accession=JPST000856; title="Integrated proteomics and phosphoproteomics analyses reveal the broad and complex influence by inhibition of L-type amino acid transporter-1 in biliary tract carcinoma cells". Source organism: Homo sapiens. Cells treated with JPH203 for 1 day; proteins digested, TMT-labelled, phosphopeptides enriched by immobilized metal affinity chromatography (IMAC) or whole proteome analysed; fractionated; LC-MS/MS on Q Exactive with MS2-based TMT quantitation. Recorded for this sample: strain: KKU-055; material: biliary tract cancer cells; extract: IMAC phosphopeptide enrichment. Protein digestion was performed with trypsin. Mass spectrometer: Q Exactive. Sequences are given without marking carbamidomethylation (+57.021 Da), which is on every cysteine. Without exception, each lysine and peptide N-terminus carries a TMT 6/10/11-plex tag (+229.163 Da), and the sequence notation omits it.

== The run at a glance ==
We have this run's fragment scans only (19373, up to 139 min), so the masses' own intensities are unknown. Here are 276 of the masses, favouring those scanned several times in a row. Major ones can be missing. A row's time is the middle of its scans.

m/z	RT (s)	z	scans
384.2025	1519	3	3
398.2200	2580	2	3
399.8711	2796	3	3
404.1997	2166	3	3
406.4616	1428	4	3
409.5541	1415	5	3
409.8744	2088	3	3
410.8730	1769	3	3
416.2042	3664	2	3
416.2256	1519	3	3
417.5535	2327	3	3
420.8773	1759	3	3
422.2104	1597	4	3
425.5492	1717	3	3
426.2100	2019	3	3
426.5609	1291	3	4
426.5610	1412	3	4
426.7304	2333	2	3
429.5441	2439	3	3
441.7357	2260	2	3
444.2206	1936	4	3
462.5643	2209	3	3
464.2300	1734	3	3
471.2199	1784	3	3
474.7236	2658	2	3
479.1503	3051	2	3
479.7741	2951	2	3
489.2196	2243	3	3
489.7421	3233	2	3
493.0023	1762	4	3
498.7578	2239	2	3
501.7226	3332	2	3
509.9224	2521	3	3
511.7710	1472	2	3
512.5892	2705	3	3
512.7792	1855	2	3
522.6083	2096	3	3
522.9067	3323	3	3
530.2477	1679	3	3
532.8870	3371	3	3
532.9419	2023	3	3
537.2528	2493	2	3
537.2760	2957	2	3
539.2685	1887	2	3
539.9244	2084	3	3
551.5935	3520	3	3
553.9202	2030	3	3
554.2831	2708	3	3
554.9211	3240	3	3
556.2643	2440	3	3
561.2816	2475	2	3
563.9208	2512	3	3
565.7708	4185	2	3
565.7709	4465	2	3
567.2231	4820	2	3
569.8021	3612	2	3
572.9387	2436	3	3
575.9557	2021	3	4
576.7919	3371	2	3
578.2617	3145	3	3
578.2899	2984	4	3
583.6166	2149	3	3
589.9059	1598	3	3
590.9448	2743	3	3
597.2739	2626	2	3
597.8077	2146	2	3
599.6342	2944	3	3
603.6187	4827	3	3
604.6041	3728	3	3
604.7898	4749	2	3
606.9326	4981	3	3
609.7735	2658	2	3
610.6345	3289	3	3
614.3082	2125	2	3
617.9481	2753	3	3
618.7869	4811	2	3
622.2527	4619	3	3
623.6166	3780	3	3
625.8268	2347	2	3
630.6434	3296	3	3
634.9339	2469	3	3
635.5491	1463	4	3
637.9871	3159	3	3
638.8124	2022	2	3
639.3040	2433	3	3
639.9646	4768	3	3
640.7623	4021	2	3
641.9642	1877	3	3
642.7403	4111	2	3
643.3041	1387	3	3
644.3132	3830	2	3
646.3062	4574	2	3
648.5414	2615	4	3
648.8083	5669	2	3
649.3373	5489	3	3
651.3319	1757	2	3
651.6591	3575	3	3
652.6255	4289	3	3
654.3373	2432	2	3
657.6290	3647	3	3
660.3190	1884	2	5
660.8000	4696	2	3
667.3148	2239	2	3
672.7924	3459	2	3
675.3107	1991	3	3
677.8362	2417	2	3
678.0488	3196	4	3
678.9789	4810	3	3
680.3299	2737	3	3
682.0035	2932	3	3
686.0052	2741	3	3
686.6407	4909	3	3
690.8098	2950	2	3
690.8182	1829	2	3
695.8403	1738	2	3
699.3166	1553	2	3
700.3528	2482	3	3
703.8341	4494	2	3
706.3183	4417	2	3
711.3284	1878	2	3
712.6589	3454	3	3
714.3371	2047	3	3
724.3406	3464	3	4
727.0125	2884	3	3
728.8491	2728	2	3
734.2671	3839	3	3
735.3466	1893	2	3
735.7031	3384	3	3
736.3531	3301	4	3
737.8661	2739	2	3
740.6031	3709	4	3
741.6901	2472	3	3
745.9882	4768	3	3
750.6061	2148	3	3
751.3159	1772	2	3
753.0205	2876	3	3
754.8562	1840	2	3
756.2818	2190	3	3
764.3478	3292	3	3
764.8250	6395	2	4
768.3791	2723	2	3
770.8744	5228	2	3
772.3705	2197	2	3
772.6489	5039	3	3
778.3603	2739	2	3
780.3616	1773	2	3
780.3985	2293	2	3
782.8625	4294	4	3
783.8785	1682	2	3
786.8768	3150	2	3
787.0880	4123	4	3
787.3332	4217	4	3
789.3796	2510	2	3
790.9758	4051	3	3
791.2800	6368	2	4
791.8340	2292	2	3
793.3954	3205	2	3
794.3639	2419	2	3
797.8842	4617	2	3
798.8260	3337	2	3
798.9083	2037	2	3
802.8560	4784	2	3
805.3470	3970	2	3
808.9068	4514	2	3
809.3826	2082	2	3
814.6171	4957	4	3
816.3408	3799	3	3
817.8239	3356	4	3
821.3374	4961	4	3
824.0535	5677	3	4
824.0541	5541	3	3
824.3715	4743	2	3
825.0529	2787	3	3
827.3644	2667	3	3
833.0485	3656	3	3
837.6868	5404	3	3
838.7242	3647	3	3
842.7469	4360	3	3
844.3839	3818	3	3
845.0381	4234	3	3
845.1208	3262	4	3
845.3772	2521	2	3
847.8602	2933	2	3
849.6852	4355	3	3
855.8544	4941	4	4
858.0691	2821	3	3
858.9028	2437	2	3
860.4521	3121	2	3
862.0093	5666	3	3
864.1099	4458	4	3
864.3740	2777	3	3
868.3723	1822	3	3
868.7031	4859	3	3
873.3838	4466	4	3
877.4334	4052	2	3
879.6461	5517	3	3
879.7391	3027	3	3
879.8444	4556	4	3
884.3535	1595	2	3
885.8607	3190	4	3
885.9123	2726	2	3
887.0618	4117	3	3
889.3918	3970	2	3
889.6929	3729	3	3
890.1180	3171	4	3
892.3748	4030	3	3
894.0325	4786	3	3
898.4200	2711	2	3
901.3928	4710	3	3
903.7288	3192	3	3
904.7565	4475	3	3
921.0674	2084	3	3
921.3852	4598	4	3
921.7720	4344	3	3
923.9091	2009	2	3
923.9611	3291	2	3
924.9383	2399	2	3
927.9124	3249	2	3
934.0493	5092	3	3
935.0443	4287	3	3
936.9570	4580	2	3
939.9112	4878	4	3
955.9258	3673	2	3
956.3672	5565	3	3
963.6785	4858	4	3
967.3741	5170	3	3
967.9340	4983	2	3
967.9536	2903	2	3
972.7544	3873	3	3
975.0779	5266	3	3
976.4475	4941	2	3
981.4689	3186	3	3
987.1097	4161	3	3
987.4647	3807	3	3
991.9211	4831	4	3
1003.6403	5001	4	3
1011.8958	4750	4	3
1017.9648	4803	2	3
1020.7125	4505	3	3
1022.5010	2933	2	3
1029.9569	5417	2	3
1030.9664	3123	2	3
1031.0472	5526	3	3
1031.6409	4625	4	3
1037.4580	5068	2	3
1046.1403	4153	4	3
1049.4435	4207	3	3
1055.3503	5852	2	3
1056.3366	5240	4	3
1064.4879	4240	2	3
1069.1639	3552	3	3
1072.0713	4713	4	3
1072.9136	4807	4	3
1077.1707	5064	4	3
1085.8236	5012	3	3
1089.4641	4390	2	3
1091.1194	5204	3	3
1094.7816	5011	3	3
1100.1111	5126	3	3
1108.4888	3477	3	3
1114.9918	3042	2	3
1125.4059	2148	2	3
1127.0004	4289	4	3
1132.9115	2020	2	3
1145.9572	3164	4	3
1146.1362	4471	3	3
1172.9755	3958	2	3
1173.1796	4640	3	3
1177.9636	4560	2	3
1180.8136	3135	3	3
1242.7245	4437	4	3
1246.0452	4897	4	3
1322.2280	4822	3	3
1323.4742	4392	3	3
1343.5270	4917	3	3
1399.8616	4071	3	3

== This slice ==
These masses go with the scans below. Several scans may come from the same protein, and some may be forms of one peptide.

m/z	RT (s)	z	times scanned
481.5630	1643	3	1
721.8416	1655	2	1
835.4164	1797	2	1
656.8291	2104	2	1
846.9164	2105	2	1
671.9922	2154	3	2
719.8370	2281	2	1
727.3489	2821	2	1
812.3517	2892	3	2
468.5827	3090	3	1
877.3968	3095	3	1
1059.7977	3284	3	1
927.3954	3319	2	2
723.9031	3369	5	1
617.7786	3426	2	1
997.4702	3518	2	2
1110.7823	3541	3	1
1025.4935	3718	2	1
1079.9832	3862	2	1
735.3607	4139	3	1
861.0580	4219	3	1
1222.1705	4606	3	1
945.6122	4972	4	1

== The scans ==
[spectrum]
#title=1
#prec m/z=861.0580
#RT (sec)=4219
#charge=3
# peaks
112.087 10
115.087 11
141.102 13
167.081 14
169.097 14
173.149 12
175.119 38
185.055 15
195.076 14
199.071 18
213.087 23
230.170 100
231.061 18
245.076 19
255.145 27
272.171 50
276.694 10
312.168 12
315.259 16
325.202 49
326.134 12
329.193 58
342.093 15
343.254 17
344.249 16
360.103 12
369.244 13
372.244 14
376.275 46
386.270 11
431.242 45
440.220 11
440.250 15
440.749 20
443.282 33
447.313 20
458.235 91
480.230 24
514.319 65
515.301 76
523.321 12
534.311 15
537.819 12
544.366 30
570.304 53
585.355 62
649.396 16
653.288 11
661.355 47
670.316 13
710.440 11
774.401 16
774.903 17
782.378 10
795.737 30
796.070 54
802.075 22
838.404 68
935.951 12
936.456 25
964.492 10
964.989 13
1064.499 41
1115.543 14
Annotated peaks: 175.12 (y1 +R), 272.17 (y2 +P), 329.19 (y3 +G), 458.24 (y4 +E), 670.32 (y6 +PD), 838.40 (y8 +PA), 1064.50 (y10 +PE), 343.25 (b1 +L), 515.30 (b3 +GD), 255.15 (y2-NH3), 312.17 (y3-NH3), 653.29 (y6-NH3), 570.30 (b10-H3PO4^2), 315.26 (a1), 112.09 (Imm-R-NH3), 230.17 (cleaved tag)
Call: LGDLGGGS[+79.9663]RDLS[+79.9663]PEPAPDEGPR, probability 0.90
From: Bromo adjacent homology domain-containing 1 protein (BAHD1, Q8TBE0)

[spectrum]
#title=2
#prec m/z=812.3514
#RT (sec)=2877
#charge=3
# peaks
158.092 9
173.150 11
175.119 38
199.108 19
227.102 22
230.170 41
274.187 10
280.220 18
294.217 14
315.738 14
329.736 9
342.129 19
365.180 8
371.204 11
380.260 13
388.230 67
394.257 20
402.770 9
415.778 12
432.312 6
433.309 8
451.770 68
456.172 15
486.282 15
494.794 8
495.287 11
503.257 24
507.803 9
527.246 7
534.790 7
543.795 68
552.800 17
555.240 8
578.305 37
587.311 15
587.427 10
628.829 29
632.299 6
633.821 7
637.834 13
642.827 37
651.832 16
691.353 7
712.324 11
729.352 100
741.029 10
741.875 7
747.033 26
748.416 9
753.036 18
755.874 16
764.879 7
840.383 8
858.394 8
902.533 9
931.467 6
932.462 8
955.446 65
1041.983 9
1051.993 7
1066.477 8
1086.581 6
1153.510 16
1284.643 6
Annotated peaks: 175.12 (y1 +R), 274.19 (y2 +V), 388.23 (y3 +N), 503.26 (y4 +D), 632.30 (y5 +E), 729.35 (y6 +P), 365.18 (y6^2), 858.39 (y7 +E), 955.45 (y8 +P), 587.43 (b1 +K), 294.22 (b1^2), 329.74 (b2^2 +A), 394.26 (b3^2 +E), 902.53 (b4 +D), 451.77 (b4^2), 158.09 (y1-NH3), 371.20 (y3-NH3), 712.32 (y6-NH3), 840.38 (y7-H2O), 1066.48 (y9-H2O), 1153.51 (y10-H3PO4), 486.28 (b5-H3PO4^2), 1086.58 (b6-H3PO4), 543.80 (b6-H3PO4^2), 199.11 (internal-EP-CO), 227.10 (internal-EP), 342.13 (internal-PED), 456.17 (internal-PEDN), 555.24 (internal-PEDNV), 230.17 (cleaved tag)
Call: KAEDS[+79.9663]DS[+79.9663]EPEPEDNVR, probability 0.99
From: 5'-3' exoribonuclease 2 (XRN2, Q9H0D6)

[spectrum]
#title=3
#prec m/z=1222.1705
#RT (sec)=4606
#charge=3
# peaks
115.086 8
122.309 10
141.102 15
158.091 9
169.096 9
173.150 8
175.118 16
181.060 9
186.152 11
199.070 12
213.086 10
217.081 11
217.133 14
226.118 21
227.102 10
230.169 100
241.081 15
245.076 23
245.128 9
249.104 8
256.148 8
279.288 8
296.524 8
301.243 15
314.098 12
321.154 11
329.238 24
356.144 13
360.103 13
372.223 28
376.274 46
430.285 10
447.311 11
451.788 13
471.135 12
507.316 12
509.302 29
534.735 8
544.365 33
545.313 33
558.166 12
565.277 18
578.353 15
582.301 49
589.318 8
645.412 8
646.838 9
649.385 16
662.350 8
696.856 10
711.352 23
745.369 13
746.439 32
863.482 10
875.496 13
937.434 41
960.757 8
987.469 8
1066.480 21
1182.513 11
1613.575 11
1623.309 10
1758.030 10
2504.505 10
Annotated peaks: 175.12 (y1 +R), 582.30 (y4 +PFY), 937.43 (y7 +PEE), 1066.48 (y8 +E), 329.24 (b1 +V), 430.29 (b2 +T), 545.31 (b3 +D), 451.79 (b4^2 +K), 509.30 (b5^2 +D), 589.32 (b6^2 +C), 158.09 (y1-NH3), 321.15 (y2-NH3), 565.28 (y4-NH3), 745.37 (b9-H3PO4^2), 301.24 (a1), 356.14 (internal-EPE), 230.17 (cleaved tag)
Call: VTDKDCNES[+79.9663]T[+79.9663]DNDELEDEPEEPFYR, probability 0.99
From: Zinc finger and BTB domain-containing protein 1 (ZBTB1, Q9Y2K1)

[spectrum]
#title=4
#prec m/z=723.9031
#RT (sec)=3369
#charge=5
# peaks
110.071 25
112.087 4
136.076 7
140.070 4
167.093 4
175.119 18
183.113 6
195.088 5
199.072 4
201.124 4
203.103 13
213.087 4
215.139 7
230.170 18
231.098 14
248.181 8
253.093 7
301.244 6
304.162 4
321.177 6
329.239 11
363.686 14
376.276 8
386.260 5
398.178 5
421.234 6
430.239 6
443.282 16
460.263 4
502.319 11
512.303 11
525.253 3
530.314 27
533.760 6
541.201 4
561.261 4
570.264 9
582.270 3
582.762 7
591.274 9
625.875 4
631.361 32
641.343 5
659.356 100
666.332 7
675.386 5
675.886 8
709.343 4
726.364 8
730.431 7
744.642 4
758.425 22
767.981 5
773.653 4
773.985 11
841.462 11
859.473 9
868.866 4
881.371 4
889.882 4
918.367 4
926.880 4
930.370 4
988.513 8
Annotated peaks: 175.12 (y1 +R), 304.16 (y2 +E), 460.26 (y3 +R), 726.36 (y5 +HE), 363.69 (y5^2), 329.24 (b1 +V), 386.26 (b2 +G), 443.28 (b3 +G), 530.31 (b4 +S), 659.36 (b5 +E), 758.43 (b6 +V), 859.47 (b7 +T), 988.51 (b8 +E), 709.34 (y5-NH3), 533.76 (y8-H3PO4^2), 591.27 (y9-H3PO4^2), 512.30 (b4-H2O), 641.34 (b5-H2O), 841.46 (b7-H2O), 301.24 (a1), 502.32 (a4), 631.36 (a5), 730.43 (a6), 167.09 (internal-GH-CO), 183.11 (internal-VT-H2O), 195.09 (internal-GH), 201.12 (internal-VT), 203.10 (internal-TE-CO), 213.09 (internal-TE-H2O), 231.10 (internal-TE), 253.09 (internal-HD), 110.07 (Imm-H), 112.09 (Imm-R-NH3), 136.08 (Imm-Y), 230.17 (cleaved tag)
Call: VGGSEVTELSGS[+79.9663]GHDSSYYDDRS[+79.9663]DHERER, probability 0.15; else VGGSEVTELSGSGHDSSY[+79.9663]YDDRS[+79.9663]DHERER, probability 0.15; else VGGSEVTELSGSGHDS[+79.9663]SYYDDRS[+79.9663]DHERER, probability 0.15; else VGGSEVTELS[+79.9663]GSGHDSSYYDDRS[+79.9663]DHERER, probability 0.15
Positional isomers that this scan does not fully resolve.
From: Bromodomain-containing protein 9 (BRD9, Q9H8M2), if the peptide is right

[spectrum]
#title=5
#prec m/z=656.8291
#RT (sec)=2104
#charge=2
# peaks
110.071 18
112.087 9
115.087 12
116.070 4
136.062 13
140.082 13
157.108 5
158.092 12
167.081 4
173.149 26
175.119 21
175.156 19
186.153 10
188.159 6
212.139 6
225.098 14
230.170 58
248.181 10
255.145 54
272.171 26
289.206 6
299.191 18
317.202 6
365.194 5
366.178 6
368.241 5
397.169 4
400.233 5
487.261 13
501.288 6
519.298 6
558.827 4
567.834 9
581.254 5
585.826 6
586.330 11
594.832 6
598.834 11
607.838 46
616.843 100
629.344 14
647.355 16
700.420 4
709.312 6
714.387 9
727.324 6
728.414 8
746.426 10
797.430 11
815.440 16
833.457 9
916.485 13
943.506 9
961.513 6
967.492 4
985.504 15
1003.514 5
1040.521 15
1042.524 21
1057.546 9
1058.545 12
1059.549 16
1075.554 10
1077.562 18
Annotated peaks: 175.12 (y1 +R), 272.17 (y2 +P), 400.23 (y3 +Q), 487.26 (y4 +S), 586.33 (y5 +V), 714.39 (y6 +Q), 815.44 (y7 +T), 916.49 (y8 +T), 397.17 (b1 +S[+79.9663]), 727.32 (b4 +TTQ), 157.11 (y1-H2O), 158.09 (y1-NH3), 255.15 (y2-NH3), 797.43 (y7-H2O), 501.29 (b3-H3PO4), 581.25 (b3-H2O), 629.34 (b4-H3PO4), 709.31 (b4-H2O), 728.41 (b5-H3PO4), 943.51 (b7-H3PO4), 607.84 (precursor-H3PO4^2), 112.09 (Imm-R-NH3), 230.17 (cleaved tag)
Call: S[+79.9663]TTQVSQPR, probability 0.95
From: Centrosomal protein of 131 kDa (CEP131, Q9UPN4)

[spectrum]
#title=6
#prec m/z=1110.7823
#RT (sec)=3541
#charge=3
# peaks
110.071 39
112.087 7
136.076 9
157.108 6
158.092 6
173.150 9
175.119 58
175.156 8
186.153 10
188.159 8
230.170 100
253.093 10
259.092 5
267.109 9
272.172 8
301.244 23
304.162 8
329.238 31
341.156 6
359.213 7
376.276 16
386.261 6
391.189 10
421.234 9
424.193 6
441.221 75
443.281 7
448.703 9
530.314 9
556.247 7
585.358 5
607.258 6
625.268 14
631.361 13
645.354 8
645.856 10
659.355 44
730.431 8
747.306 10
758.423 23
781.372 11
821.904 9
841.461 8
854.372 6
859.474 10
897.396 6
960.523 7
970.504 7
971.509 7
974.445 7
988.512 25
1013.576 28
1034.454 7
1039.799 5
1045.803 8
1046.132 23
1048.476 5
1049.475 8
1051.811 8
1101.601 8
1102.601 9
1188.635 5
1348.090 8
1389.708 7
Annotated peaks: 175.12 (y1 +R), 304.16 (y2 +E), 441.22 (y3 +H), 556.25 (y4 +D), 329.24 (b1 +V), 386.26 (b2 +G), 443.28 (b3 +G), 530.31 (b4 +S), 659.36 (b5 +E), 758.42 (b6 +V), 859.47 (b7 +T), 988.51 (b8 +E), 1101.60 (b9 +L), 1188.64 (b10 +S), 1389.71 (b13 +GSG), 157.11 (y1-H2O), 158.09 (y1-NH3), 424.19 (y3-NH3), 625.27 (y5-H3PO4), 781.37 (y6-H3PO4), 391.19 (y6-H3PO4^2), 448.70 (y7-H3PO4^2), 841.46 (b7-H2O), 970.50 (b8-H2O), 301.24 (a1), 631.36 (a5), 730.43 (a6), 960.52 (a8), 253.09 (internal-HD), 267.11 (internal-HE), 110.07 (Imm-H), 112.09 (Imm-R-NH3), 136.08 (Imm-Y), 230.17 (cleaved tag), 971.51 (b8-H2O iso1), 1102.60 (b9 iso1)
Call: VGGSEVTELSGSGHDS[+79.9663]SYYDDRS[+79.9663]DHER, probability 0.30; else VGGSEVTELSGSGHDSS[+79.9663]YYDDRS[+79.9663]DHER, probability 0.30; else VGGSEVTELSGSGHDSSYY[+79.9663]DDRS[+79.9663]DHER, probability 0.15; else VGGSEVTELSGSGHDSSY[+79.9663]YDDRS[+79.9663]DHER, probability 0.15
Positional isomers that this scan does not fully resolve.
From: Bromodomain-containing protein 9 (BRD9, Q9H8M2)

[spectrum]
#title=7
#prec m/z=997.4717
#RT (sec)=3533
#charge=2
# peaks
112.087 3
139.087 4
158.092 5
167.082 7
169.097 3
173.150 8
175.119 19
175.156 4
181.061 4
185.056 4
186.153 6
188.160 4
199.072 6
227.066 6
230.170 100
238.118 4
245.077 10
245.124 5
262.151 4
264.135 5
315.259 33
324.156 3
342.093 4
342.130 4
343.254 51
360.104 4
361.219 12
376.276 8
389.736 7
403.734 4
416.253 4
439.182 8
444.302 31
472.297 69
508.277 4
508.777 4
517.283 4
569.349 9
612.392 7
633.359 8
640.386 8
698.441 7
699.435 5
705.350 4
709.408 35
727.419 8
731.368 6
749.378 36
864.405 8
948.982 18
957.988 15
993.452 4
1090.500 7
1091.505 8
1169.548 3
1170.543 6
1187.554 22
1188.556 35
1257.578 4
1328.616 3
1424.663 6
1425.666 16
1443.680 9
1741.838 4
Annotated peaks: 175.12 (y1 +R), 262.15 (y2 +S), 361.22 (y3 +V), 749.38 (y7), 864.41 (y8 +D), 993.45 (y9 +E), 1090.50 (y10 +P), 1187.55 (y11 +P), 343.25 (b1 +L), 472.30 (b2 +E), 569.35 (b3 +P), 640.39 (b4 +A), 158.09 (y1-NH3), 245.12 (y2-NH3), 731.37 (y7-H2O), 1169.55 (y11-H2O), 1424.66 (y14-H3PO4), 709.41 (b5-H3PO4), 315.26 (a1), 444.30 (a2), 612.39 (a4), 169.10 (internal-PA), 227.07 (internal-ED-H2O), 245.08 (internal-ED), 324.16 (internal-PPE), 342.13 (internal-PED), 439.18 (internal-PPED), 112.09 (Imm-R-NH3), 230.17 (cleaved tag), 1091.51 (y10 iso1)
Call: LEPAS[+79.9663]PPEDTSAEVSR, probability 0.99
From: General transcription factor II-I repeat domain-containing protein 1 (GTF2IRD1, Q9UHL9)

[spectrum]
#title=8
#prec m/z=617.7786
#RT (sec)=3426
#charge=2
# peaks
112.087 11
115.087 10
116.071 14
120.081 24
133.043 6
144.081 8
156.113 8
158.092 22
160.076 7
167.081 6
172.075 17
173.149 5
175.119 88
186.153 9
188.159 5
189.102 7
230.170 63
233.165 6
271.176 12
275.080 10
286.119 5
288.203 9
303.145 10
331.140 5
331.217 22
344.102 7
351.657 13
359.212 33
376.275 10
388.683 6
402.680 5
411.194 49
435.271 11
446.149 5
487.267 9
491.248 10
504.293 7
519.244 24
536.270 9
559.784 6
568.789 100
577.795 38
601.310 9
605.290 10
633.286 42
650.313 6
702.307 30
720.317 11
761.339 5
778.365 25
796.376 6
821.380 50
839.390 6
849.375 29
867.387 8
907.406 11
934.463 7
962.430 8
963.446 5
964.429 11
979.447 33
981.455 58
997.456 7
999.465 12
Annotated peaks: 175.12 (y1 +R), 288.20 (y2 +L), 435.27 (y3 +F), 359.21 (b1 +E), 519.24 (b2 +C), 633.29 (b3 +N), 158.09 (y1-NH3), 271.18 (y2-NH3), 504.29 (y4-H3PO4), 778.37 (y6-H3PO4), 702.31 (b4-H3PO4), 849.38 (b5-H3PO4), 331.22 (a1), 491.25 (a2), 605.29 (a3), 568.79 (precursor-H3PO4^2), 275.08 (internal-CN), 112.09 (Imm-R-NH3), 120.08 (Imm-F), 133.04 (Imm-C(cam)), 230.17 (cleaved tag)
Call: ECNS[+79.9663]FLR, probability 0.99
From: Pro-neuregulin-1, membrane-bound isoform (NRG1, Q02297)

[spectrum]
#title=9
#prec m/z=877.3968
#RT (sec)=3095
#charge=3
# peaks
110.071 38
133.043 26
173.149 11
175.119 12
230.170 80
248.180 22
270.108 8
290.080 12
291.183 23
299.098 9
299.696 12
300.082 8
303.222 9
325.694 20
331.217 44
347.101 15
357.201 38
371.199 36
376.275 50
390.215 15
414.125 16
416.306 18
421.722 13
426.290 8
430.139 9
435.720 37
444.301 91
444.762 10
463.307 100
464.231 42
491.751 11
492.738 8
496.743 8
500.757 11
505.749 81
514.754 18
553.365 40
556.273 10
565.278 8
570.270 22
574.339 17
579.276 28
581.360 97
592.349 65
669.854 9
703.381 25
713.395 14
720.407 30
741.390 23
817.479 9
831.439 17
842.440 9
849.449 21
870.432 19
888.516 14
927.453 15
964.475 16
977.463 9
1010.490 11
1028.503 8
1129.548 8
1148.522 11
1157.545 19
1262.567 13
Annotated peaks: 376.28 (y1 +K), 463.31 (y2 +S), 592.35 (y3 +E), 720.41 (y4 +Q), 849.45 (y5 +E), 964.48 (y6 +D), 331.22 (b1 +T), 444.30 (b2 +L), 581.36 (b3 +H), 291.18 (b3^2), 741.39 (b4 +C), 371.20 (b4^2), 870.43 (b5 +E), 435.72 (b5^2), 927.45 (b6 +G), 464.23 (b6^2), 1028.50 (b7 +T), 514.75 (b7^2), 1157.55 (b8 +E), 579.28 (b8^2), 574.34 (y3-H2O), 703.38 (y4-NH3), 831.44 (y5-H2O), 1148.52 (y8-H3PO4), 1262.57 (y9-H3PO4), 426.29 (b2-H2O), 1010.49 (b7-H2O), 505.75 (b7-H2O^2), 570.27 (b8-H2O^2), 303.22 (a1), 416.31 (a2), 553.37 (a3), 713.40 (a4), 842.44 (a5), 1129.55 (a8), 290.08 (internal-CE), 347.10 (internal-CEG), 110.07 (Imm-H), 133.04 (Imm-C(cam)), 230.17 (cleaved tag)
Call: TLHCEGTEINS[+79.9663]DDEQESK, probability 0.99
From: Condensin complex subunit 3 (NCAPG, Q9BPX3)

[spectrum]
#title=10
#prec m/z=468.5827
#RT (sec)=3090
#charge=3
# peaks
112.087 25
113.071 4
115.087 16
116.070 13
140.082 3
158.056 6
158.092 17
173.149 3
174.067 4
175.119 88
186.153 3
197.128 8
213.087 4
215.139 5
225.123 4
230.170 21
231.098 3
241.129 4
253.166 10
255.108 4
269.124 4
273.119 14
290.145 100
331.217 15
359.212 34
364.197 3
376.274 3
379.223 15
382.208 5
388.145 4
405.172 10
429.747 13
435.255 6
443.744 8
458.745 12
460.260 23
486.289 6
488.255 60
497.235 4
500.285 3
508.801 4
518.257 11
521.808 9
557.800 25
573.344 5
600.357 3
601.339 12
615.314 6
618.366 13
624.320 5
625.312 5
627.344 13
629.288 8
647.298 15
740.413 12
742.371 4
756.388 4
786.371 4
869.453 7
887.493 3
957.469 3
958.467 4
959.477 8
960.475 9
Annotated peaks: 175.12 (y1 +R), 290.15 (y2 +D), 405.17 (y3 +N[+0.9840]), 518.26 (y4 +L), 647.30 (y5 +E), 458.75 (y7^2 +LR), 359.21 (b1 +E), 488.26 (b2 +E), 601.34 (b3 +L), 379.22 (b4^2 +R), 443.74 (b5^2 +E), 500.29 (b6^2 +L), 557.80 (b7^2 +N[+0.9840]), 615.31 (b8^2 +D), 158.09 (y1-NH3), 273.12 (y2-NH3), 388.15 (y3-NH3), 629.29 (y5-H2O), 786.37 (y6-NH3), 740.41 (b4-NH3), 869.45 (b5-NH3), 331.22 (a1), 460.26 (a2), 573.34 (a3), 112.09 (Imm-R-NH3), 230.17 (cleaved tag)
Call: EELRELN[+0.9840]DR, probability 0.99
From: Lamin-B1 (LMNB1, P20700) (or a close relative)

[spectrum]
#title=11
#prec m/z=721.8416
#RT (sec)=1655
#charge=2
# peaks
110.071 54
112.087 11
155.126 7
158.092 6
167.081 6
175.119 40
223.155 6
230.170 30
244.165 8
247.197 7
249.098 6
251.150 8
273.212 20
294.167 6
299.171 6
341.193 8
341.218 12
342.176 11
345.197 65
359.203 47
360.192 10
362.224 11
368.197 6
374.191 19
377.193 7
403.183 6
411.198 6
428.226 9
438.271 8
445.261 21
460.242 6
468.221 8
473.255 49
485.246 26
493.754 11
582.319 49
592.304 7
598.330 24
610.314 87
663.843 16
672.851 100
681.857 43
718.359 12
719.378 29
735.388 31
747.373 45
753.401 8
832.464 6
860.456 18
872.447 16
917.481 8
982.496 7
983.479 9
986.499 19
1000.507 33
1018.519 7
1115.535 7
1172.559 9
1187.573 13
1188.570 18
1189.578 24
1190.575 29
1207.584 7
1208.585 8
Annotated peaks: 175.12 (y1 +R), 359.20 (y3 +PS), 345.20 (b1 +D), 473.26 (b2 +Q), 610.31 (b3 +H), 747.37 (b4 +H), 860.46 (b5 +L), 917.48 (b6 +G), 158.09 (y1-NH3), 341.19 (y3-H2O), 342.18 (y3-NH3), 428.23 (y4-H3PO4), 485.25 (y5-H3PO4), 598.33 (y6-H3PO4), 735.39 (y7-H3PO4), 368.20 (y7-H3PO4^2), 872.45 (y8-H3PO4), 1000.51 (y9-H3PO4), 592.30 (b3-H2O), 986.50 (b7-H3PO4), 493.75 (b7-H3PO4^2), 445.26 (a2), 582.32 (a3), 719.38 (a4), 832.46 (a5), 672.85 (precursor-H3PO4^2), 223.16 (internal-HL-CO), 251.15 (internal-HL), 403.18 (internal-QHH), 110.07 (Imm-H), 112.09 (Imm-R-NH3), 230.17 (cleaved tag)
Call: DQHHLGS[+79.9663]PSR, probability 0.99
From: Bromodomain-containing protein 9 (BRD9, Q9H8M2)

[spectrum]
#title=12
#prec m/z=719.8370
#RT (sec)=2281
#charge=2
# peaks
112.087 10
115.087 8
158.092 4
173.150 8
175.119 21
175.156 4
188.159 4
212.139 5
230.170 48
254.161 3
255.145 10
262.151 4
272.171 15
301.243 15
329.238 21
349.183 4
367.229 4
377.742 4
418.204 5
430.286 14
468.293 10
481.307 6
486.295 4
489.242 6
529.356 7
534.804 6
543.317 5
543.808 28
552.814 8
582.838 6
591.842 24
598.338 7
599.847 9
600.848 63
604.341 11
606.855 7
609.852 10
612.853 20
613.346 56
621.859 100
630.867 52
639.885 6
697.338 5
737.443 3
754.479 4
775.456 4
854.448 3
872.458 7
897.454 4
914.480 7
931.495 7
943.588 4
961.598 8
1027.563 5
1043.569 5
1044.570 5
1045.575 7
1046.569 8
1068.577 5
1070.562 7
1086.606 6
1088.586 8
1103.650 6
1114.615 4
Annotated peaks: 175.12 (y1 +R), 262.15 (y2 +S), 349.18 (y3 +S), 329.24 (b1 +V), 430.29 (b2 +T), 529.36 (b3 +V), 158.09 (y1-NH3), 418.20 (y4-H3PO4), 489.24 (y5-H3PO4), 754.48 (b5-H3PO4), 377.74 (b5-H3PO4^2), 301.24 (a1), 112.09 (Imm-R-NH3), 230.17 (cleaved tag)
Call: VTVS[+79.9663]RAS[+79.9663]SSR, probability 0.70; else VTVS[+79.9663]RASS[+79.9663]SR, probability 0.15
Positional isomers that this scan does not fully resolve.
From: Lamin-B1 (LMNB1, P20700)

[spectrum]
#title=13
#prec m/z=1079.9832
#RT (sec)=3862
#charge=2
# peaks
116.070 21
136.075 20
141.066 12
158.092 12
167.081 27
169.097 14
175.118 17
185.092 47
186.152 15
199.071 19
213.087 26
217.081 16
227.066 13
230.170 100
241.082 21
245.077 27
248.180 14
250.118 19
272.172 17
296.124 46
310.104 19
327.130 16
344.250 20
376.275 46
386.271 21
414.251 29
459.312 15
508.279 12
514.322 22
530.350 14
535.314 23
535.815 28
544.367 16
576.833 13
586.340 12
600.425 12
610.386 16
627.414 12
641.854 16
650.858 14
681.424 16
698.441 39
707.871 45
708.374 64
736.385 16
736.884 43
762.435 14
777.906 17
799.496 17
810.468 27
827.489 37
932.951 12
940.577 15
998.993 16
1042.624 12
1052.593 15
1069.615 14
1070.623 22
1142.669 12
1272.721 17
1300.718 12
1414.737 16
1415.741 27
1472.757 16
Annotated peaks: 116.07 (y1 +P), 386.27 (b1 +R), 514.32 (b2 +Q), 627.41 (b3 +L), 698.44 (b4 +A), 827.49 (b5 +E), 940.58 (b6 +L), 1069.62 (b7 +E), 1414.74 (b10 +TED), 707.87 (b10^2), 736.39 (b11^2 +G), 185.09 (y2-H3PO4), 610.39 (b3-NH3), 681.42 (b4-NH3), 810.47 (b5-NH3), 1052.59 (b7-NH3), 576.83 (b8-H2O^2), 641.85 (b9-NH3^2), 799.50 (a5), 230.17 (cleaved tag), 708.37 (b10^2 iso1), 736.88 (b11^2 iso1), 1070.62 (b7 iso1), 1415.74 (b10 iso1)
Call: RQLAELETEDGM[+15.9949]QES[+79.9663]P with an M+1 precursor, probability 0.98
From: Myotubularin-related protein 9 (MTMR9, Q96QG7)

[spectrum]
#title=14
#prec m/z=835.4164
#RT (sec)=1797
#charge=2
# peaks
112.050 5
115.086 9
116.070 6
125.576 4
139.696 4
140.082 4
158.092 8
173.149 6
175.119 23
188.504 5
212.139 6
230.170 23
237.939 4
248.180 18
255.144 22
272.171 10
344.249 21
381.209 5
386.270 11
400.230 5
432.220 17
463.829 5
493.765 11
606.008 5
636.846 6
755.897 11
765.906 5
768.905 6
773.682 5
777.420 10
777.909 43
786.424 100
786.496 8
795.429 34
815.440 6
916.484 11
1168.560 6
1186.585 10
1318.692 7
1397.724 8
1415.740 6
Compared with scan 5, the neutral mass is about 357.17 Da heavier. Recurring here: that scan's y1, y2, y3, y7 and y8.
Annotated peaks: 175.12 (y1 +R), 272.17 (y2 +P), 400.23 (y3 +Q), 815.44 (y7), 916.48 (y8 +T), 386.27 (b1 +R), 158.09 (y1-NH3), 255.14 (y2-NH3), 1186.59 (y11-H3PO4), 493.77 (b7-H3PO4^2), 1397.72 (b11-H3PO4), 786.42 (precursor-H3PO4^2), 230.17 (cleaved tag)
Call: RSNS[+79.9663]TTQVSQPR, probability 0.50; else RS[+79.9663]NSTTQVSQPR, probability 0.40
Positional isomers that this scan does not fully resolve.
From: Centrosomal protein of 131 kDa (CEP131, Q9UPN4)

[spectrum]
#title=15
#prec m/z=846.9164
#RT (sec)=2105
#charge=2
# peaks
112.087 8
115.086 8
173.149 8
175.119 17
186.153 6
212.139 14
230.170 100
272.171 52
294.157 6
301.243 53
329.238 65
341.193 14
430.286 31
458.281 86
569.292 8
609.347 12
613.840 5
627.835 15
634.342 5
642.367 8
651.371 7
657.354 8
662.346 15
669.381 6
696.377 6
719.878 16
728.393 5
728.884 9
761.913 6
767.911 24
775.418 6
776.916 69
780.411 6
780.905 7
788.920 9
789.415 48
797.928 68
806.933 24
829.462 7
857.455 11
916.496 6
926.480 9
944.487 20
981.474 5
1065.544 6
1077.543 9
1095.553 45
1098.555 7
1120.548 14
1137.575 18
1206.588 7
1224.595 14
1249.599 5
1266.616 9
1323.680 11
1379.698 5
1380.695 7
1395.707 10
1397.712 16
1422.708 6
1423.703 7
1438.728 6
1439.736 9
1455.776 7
Annotated peaks: 175.12 (y1 +R), 272.17 (y2 +P), 329.24 (b1 +V), 458.28 (b2 +E), 642.37 (b4 +PS), 857.46 (b6 +SQ), 944.49 (b7 +S), 1098.56 (b9 +PG), 627.84 (b10^2 +R), 341.19 (y3-H3PO4), 651.37 (y6-H3PO4), 1137.58 (y11-H3PO4), 569.29 (y11-H3PO4^2), 1266.62 (y12-H3PO4), 926.48 (b7-H2O), 1323.68 (b11-H3PO4), 662.35 (b11-H3PO4^2), 301.24 (a1), 430.29 (a2), 829.46 (a6), 916.50 (a7), 797.93 (precursor-H3PO4^2), 112.09 (Imm-R-NH3), 230.17 (cleaved tag)
Call: VEPSSQSPGRS[+79.9663]PR, probability 0.99
From: ELKS/Rab6-interacting/CAST family member 1 (ERC1, Q8IUD2)

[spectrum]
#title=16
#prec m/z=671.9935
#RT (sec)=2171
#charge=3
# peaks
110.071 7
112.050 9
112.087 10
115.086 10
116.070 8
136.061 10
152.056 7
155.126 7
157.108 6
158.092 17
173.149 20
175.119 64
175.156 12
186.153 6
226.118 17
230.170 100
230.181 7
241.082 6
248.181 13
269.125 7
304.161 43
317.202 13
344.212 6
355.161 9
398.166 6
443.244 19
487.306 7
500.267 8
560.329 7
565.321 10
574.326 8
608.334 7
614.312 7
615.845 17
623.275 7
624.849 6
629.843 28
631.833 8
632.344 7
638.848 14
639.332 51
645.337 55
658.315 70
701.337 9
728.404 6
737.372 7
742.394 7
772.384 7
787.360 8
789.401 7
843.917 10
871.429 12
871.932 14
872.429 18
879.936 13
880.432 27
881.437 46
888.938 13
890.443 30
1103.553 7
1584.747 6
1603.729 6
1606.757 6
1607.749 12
Annotated peaks: 175.12 (y1 +R), 304.16 (y2 +E), 658.32 (y5 +PQE), 787.36 (y6 +E), 608.33 (y8^2 +AK), 737.37 (y12^2), 317.20 (b1 +S), 614.31 (b9^2), 157.11 (y1-H2O), 158.09 (y1-NH3), 443.24 (b3-H3PO4), 500.27 (b4-H3PO4), 701.34 (b7-H3PO4), 772.38 (b8-H3PO4), 565.32 (b9-H3PO4^2), 629.84 (b10-H3PO4^2), 742.39 (b12-H3PO4^2), 639.33 (precursor-H3PO4^3), 355.16 (internal-EPQ), 112.09 (Imm-R-NH3), 230.17 (cleaved tag)
Call: SGS[+79.9663]GGGSAKEPQEER, probability 0.90; else SGSGGGS[+79.9663]AKEPQEER, probability 0.05
Positional isomers that this scan does not fully resolve.
From: Serine/threonine-protein kinase WNK1 (WNK1, Q9H4A3)

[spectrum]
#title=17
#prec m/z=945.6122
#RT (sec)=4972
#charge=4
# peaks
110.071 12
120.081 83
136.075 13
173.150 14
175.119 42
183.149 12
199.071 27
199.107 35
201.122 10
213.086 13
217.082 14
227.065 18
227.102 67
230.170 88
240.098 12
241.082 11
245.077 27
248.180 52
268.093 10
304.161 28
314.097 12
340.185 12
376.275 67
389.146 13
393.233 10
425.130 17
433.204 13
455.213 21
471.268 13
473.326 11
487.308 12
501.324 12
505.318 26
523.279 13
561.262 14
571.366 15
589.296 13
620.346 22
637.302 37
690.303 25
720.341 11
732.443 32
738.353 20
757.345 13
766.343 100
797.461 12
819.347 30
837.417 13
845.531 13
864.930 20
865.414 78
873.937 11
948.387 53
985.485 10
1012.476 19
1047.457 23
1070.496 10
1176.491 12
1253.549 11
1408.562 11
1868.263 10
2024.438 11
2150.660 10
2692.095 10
Annotated peaks: 175.12 (y1 +R), 304.16 (y2 +E), 433.20 (y3 +E), 561.26 (y4 +Q), 690.30 (y5 +E), 819.35 (y6 +E), 948.39 (y7 +E), 1047.46 (y8 +V), 1176.49 (y9 +E), 393.23 (b1 +Y), 637.30 (b3 +ED), 766.34 (b4 +E), 865.41 (b5 +V), 1012.48 (b6 +F), 1253.55 (b9-H3PO4), 738.35 (a4), 837.42 (a5), 340.19 (internal-PEL), 455.21 (internal-PELD), 120.08 (Imm-F), 136.08 (Imm-Y), 230.17 (cleaved tag)
Call: YEDEVFGDS[+79.9663]EPELDEES[+79.9663]EDEVEEEQEER, probability 0.99
From: Ras GTPase-activating protein-binding protein 2 (G3BP2, Q9UN86)

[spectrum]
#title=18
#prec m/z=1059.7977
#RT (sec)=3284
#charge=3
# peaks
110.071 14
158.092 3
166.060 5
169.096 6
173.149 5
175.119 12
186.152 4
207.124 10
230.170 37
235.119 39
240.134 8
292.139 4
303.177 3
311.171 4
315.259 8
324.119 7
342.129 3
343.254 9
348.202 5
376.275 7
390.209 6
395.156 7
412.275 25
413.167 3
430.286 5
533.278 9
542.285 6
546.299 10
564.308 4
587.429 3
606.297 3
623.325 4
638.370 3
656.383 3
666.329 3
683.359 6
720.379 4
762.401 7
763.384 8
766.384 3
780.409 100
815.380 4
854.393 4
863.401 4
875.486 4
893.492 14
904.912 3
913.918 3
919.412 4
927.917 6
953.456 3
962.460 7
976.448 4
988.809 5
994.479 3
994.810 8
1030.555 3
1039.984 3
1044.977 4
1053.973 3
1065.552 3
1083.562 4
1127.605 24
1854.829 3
Annotated peaks: 175.12 (y1 +R), 303.18 (y2 +Q), 390.21 (y3 +S), 546.30 (y5 +GV), 683.36 (y6 +H), 780.41 (y7 +P), 893.49 (y8 +L), 1030.56 (y9 +H), 1127.61 (y10 +P), 564.31 (y10^2), 343.25 (b1 +L), 430.29 (b2 +S), 656.38 (b4 +PE), 158.09 (y1-NH3), 666.33 (y6-NH3), 762.40 (y7-H2O), 763.38 (y7-NH3), 875.49 (y8-H2O), 412.28 (b2-H2O), 638.37 (b4-H2O), 962.46 (b6-NH3), 1083.56 (b8-H3PO4), 542.29 (b8-H3PO4^2), 315.26 (a1), 207.12 (internal-PH-CO), 235.12 (internal-PH), 292.14 (internal-PHG), 348.20 (internal-PHL), 606.30 (internal-PHGVSQ), 110.07 (Imm-H), 230.17 (cleaved tag)
Call: LSPERS[+79.9663]SDS[+79.9663]ESNENEPHLPHGVSQR, probability 0.25; else LSPERS[+79.9663]SDSES[+79.9663]NENEPHLPHGVSQR, probability 0.25; else LSPERSS[+79.9663]DSES[+79.9663]NENEPHLPHGVSQR, probability 0.20; else LSPERSS[+79.9663]DS[+79.9663]ESNENEPHLPHGVSQR, probability 0.20
Positional isomers that this scan does not fully resolve.
From: Zinc phosphodiesterase ELAC protein 2 (ELAC2, Q9BQ52)

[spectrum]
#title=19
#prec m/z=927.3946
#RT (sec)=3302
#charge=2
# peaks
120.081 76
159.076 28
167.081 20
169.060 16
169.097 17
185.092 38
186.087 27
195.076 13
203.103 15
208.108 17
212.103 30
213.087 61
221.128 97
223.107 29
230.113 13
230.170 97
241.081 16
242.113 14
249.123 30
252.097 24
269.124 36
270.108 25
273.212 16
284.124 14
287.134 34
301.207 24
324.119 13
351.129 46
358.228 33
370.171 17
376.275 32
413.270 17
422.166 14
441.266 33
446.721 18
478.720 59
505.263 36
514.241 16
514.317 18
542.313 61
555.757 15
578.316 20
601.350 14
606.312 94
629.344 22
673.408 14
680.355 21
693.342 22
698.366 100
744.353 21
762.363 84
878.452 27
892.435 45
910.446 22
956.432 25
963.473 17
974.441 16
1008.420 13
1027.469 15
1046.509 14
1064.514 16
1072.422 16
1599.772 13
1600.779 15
Annotated peaks: 223.11 (y2 +FG), 301.21 (b1 +A), 358.23 (b2 +G), 505.26 (b3 +M[+15.9949]), 606.31 (b4 +T), 693.34 (b5 +S), 1072.42 (b8 +S[+79.9663]PD), 441.27 (b3-CH4SO), 542.31 (b4-CH4SO), 629.34 (b5-CH4SO), 762.36 (b6-H3PO4), 974.44 (b8-H3PO4), 1008.42 (b8-CH4SO), 273.21 (a1), 578.32 (a4), 269.12 (internal-TGQ-H2O), 284.12 (internal-PDA), 287.13 (internal-TGQ), 120.08 (Imm-F), 230.17 (cleaved tag)
Call: AGM[+15.9949]TSS[+79.9663]PDATTGQTFG, probability 0.98
From: Zinc finger protein 148 (ZNF148, Q9UQR1)

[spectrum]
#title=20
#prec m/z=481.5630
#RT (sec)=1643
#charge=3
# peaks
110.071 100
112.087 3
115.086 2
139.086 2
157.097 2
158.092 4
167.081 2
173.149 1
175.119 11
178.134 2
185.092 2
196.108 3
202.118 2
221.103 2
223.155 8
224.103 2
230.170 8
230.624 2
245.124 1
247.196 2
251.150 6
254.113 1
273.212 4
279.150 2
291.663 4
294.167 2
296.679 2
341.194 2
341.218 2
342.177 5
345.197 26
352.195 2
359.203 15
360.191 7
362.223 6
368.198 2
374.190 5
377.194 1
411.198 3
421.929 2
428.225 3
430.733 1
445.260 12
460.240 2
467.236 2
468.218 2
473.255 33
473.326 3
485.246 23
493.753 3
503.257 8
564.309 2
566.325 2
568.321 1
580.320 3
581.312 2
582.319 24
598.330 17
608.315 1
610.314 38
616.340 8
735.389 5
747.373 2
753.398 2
The same neutral mass as scan 11, at another charge and at about the same time. Recurring here: scan 11's b1, b2, b3, b4, y1 and y3.
Annotated peaks: 175.12 (y1 +R), 359.20 (y3 +PS), 345.20 (b1 +D), 473.26 (b2 +Q), 610.31 (b3 +H), 747.37 (b4 +H), 374.19 (b4^2), 430.73 (b5^2 +L), 158.09 (y1-NH3), 245.12 (y2-NH3), 341.19 (y3-H2O), 342.18 (y3-NH3), 428.23 (y4-H3PO4), 485.25 (y5-H3PO4), 598.33 (y6-H3PO4), 735.39 (y7-H3PO4), 368.20 (y7-H3PO4^2), 493.75 (b7-H3PO4^2), 445.26 (a2), 582.32 (a3), 157.10 (internal-PS-CO), 167.08 (internal-PS-H2O), 185.09 (internal-PS), 223.16 (internal-HL-CO), 251.15 (internal-HL), 110.07 (Imm-H), 112.09 (Imm-R-NH3), 230.17 (cleaved tag)
Call: DQHHLGS[+79.9663]PSR, probability 0.99
From: Bromodomain-containing protein 9 (BRD9, Q9H8M2)

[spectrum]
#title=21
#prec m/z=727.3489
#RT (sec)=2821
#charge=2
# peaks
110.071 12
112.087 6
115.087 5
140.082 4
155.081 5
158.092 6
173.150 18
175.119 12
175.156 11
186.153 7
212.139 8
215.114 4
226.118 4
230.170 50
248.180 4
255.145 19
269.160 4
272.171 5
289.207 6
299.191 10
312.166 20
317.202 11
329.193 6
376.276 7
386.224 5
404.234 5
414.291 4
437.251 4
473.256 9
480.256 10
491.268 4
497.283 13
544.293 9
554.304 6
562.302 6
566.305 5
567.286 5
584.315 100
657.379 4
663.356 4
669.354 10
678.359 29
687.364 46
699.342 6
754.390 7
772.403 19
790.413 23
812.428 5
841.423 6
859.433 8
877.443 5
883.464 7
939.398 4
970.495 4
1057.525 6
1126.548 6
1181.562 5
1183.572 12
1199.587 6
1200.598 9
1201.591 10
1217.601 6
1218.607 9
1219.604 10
Annotated peaks: 175.12 (y1 +R), 272.17 (y2 +P), 329.19 (y3 +G), 497.28 (y5 +PA), 584.32 (y6 +S), 699.34 (y7 +D), 812.43 (y8 +L), 883.46 (y9 +A), 970.50 (y10 +S), 1057.53 (y11 +S), 158.09 (y1-NH3), 255.15 (y2-NH3), 312.17 (y3-NH3), 480.26 (y5-NH3), 566.31 (y6-H2O), 567.29 (y6-NH3), 386.22 (b2-H3PO4), 473.26 (b3-H3PO4), 544.29 (b4-H3PO4), 657.38 (b5-H3PO4), 772.40 (b6-H3PO4), 859.43 (b7-H3PO4), 939.40 (b7-H2O), 678.36 (precursor-H3PO4^2), 155.08 (internal-GP), 226.12 (internal-PAG), 112.09 (Imm-R-NH3), 230.17 (cleaved tag)
Call: S[+79.9663]SSALDSPAGPR, probability 0.45; else SS[+79.9663]SALDSPAGPR, probability 0.30; else SSS[+79.9663]ALDSPAGPR, probability 0.25
Positional isomers that this scan does not fully resolve.
From: Centrosomal protein of 131 kDa (CEP131, Q9UPN4)

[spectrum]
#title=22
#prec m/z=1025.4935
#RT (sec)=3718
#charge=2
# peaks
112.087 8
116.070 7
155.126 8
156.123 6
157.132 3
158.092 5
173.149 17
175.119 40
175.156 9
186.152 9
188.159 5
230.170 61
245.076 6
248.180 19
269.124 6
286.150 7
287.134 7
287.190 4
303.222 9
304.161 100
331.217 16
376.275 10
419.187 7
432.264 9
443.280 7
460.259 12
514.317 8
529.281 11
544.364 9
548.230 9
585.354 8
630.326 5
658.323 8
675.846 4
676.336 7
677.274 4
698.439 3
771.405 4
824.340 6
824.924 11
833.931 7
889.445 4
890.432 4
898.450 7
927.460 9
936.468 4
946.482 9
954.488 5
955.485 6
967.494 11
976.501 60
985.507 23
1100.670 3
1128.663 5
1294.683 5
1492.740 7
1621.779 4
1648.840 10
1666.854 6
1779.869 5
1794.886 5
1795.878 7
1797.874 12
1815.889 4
Annotated peaks: 175.12 (y1 +R), 304.16 (y2 +E), 419.19 (y3 +D), 548.23 (y4 +E), 677.27 (y5 +E), 824.34 (y6 +F), 1294.68 (y8 +LK), 331.22 (b1 +T), 460.26 (b2 +E), 158.09 (y1-NH3), 286.15 (y2-H2O), 287.13 (y2-NH3), 1492.74 (y10-H3PO4), 1621.78 (y11-H3PO4), 529.28 (b3-H3PO4), 658.32 (b4-H3PO4), 771.41 (b5-H3PO4), 1128.66 (b6-H3PO4), 1648.84 (b10-H3PO4), 824.92 (b10-H3PO4^2), 889.45 (b11-H3PO4^2), 303.22 (a1), 432.26 (a2), 976.50 (precursor-H3PO4^2), 245.08 (internal-ED), 112.09 (Imm-R-NH3), 230.17 (cleaved tag)
Call: TES[+79.9663]ELKFEEDER, probability 0.99
From: Microtubule-actin cross-linking factor 1, isoforms 6/7 (MACF1, O94854)

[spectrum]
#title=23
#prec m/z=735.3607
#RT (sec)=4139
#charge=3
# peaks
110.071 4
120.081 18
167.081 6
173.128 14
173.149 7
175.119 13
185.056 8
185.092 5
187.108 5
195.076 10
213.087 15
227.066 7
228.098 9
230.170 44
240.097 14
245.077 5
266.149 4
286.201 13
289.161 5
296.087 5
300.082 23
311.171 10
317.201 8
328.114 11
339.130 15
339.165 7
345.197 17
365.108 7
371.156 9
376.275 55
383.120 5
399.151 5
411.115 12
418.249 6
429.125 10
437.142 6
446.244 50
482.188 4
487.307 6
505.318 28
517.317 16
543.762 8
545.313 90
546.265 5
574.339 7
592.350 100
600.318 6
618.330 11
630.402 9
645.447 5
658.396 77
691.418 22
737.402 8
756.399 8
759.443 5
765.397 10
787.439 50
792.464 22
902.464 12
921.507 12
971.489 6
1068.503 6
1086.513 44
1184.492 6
Annotated peaks: 376.28 (y1 +K), 505.32 (y2 +E), 592.35 (y3 +S), 691.42 (y4 +V), 792.46 (y5 +T), 921.51 (y6 +E), 317.20 (b1 +S), 446.24 (b2 +E), 545.31 (b3 +V), 658.40 (b4 +I), 787.44 (b5 +E), 902.46 (b6 +D), 1184.49 (b8 +S[+79.9663]D), 487.31 (y2-H2O), 574.34 (y3-H2O), 971.49 (b7-H3PO4), 1086.51 (b8-H3PO4), 418.25 (a2), 517.32 (a3), 630.40 (a4), 759.44 (a5), 187.11 (internal-VS), 227.07 (internal-ED-H2O), 245.08 (internal-ED), 230.17 (cleaved tag)
Call: SEVIEDS[+79.9663]DVETVSEK, probability 0.99
From: N-acetyltransferase ESCO2 (ESCO2, Q56NI9)

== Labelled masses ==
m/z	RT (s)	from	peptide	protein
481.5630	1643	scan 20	DQHHLGS[+79.9663]PSR	BRD9
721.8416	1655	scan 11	DQHHLGS[+79.9663]PSR	BRD9
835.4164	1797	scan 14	RSNS[+79.9663]TTQVSQPR (site uncertain)	CEP131
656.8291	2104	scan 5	S[+79.9663]TTQVSQPR	CEP131
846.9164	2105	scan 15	VEPSSQSPGRS[+79.9663]PR	ERC1
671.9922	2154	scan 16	SGS[+79.9663]GGGSAKEPQEER (site uncertain)	WNK1
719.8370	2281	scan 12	VTVS[+79.9663]RAS[+79.9663]SSR (site uncertain)	LMNB1
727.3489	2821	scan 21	S[+79.9663]SSALDSPAGPR (site uncertain)	CEP131
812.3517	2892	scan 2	KAEDS[+79.9663]DS[+79.9663]EPEPEDNVR	XRN2
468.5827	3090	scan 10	EELRELN[+0.9840]DR	LMNB1 (or a close relative)
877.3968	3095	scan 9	TLHCEGTEINS[+79.9663]DDEQESK	NCAPG
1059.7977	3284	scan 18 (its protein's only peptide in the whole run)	LSPERS[+79.9663]SDS[+79.9663]ESNENEPHLPHGVSQR (site uncertain)	ELAC2 (rests on one peptide)
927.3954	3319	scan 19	AGM[+15.9949]TSS[+79.9663]PDATTGQTFG	ZNF148
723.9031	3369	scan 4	VGGSEVTELSGS[+79.9663]GHDSSYYDDRS[+79.9663]DHERER (only a guess)	BRD9, if the peptide is right
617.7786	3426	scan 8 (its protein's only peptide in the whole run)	ECNS[+79.9663]FLR	NRG1 (rests on one peptide)
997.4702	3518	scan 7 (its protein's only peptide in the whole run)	LEPAS[+79.9663]PPEDTSAEVSR	GTF2IRD1 (rests on one peptide)
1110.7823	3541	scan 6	VGGSEVTELSGSGHDS[+79.9663]SYYDDRS[+79.9663]DHER (site uncertain)	BRD9
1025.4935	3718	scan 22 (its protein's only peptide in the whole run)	TES[+79.9663]ELKFEEDER	MACF1 (rests on one peptide)
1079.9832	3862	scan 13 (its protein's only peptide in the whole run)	RQLAELETEDGM[+15.9949]QES[+79.9663]P with an M+1 precursor	MTMR9 (rests on one peptide)
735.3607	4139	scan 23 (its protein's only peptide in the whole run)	SEVIEDS[+79.9663]DVETVSEK	ESCO2 (rests on one peptide)
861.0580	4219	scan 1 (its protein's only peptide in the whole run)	LGDLGGGS[+79.9663]RDLS[+79.9663]PEPAPDEGPR	BAHD1 (rests on one peptide)
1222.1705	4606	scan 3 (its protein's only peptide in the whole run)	VTDKDCNES[+79.9663]T[+79.9663]DNDELEDEPEEPFYR	ZBTB1 (rests on one peptide)
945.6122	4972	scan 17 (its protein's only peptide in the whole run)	YEDEVFGDS[+79.9663]EPELDEES[+79.9663]EDEVEEEQEER	G3BP2 (rests on one peptide)

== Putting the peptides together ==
- Scans 5, 14 and 21: 3 peptides of Centrosomal protein of 131 kDa (CEP131, Q9UPN4). These scans cover residues 75-86 and 144-155 of its 1083 residues.
- Scans 6, 11 and 20: 2 peptides of Bromodomain-containing protein 9 (BRD9, Q9H8M2). These scans cover residues 34-60 and 560-569 of its 597 residues. Scan 4 may belong here too.
- Scans 10 and 12: 2 peptides of Lamin-B1 (LMNB1, P20700). These scans cover residues 34-42 and 398-407 of its 586 residues. 1 of the peptides could also come from a close relative.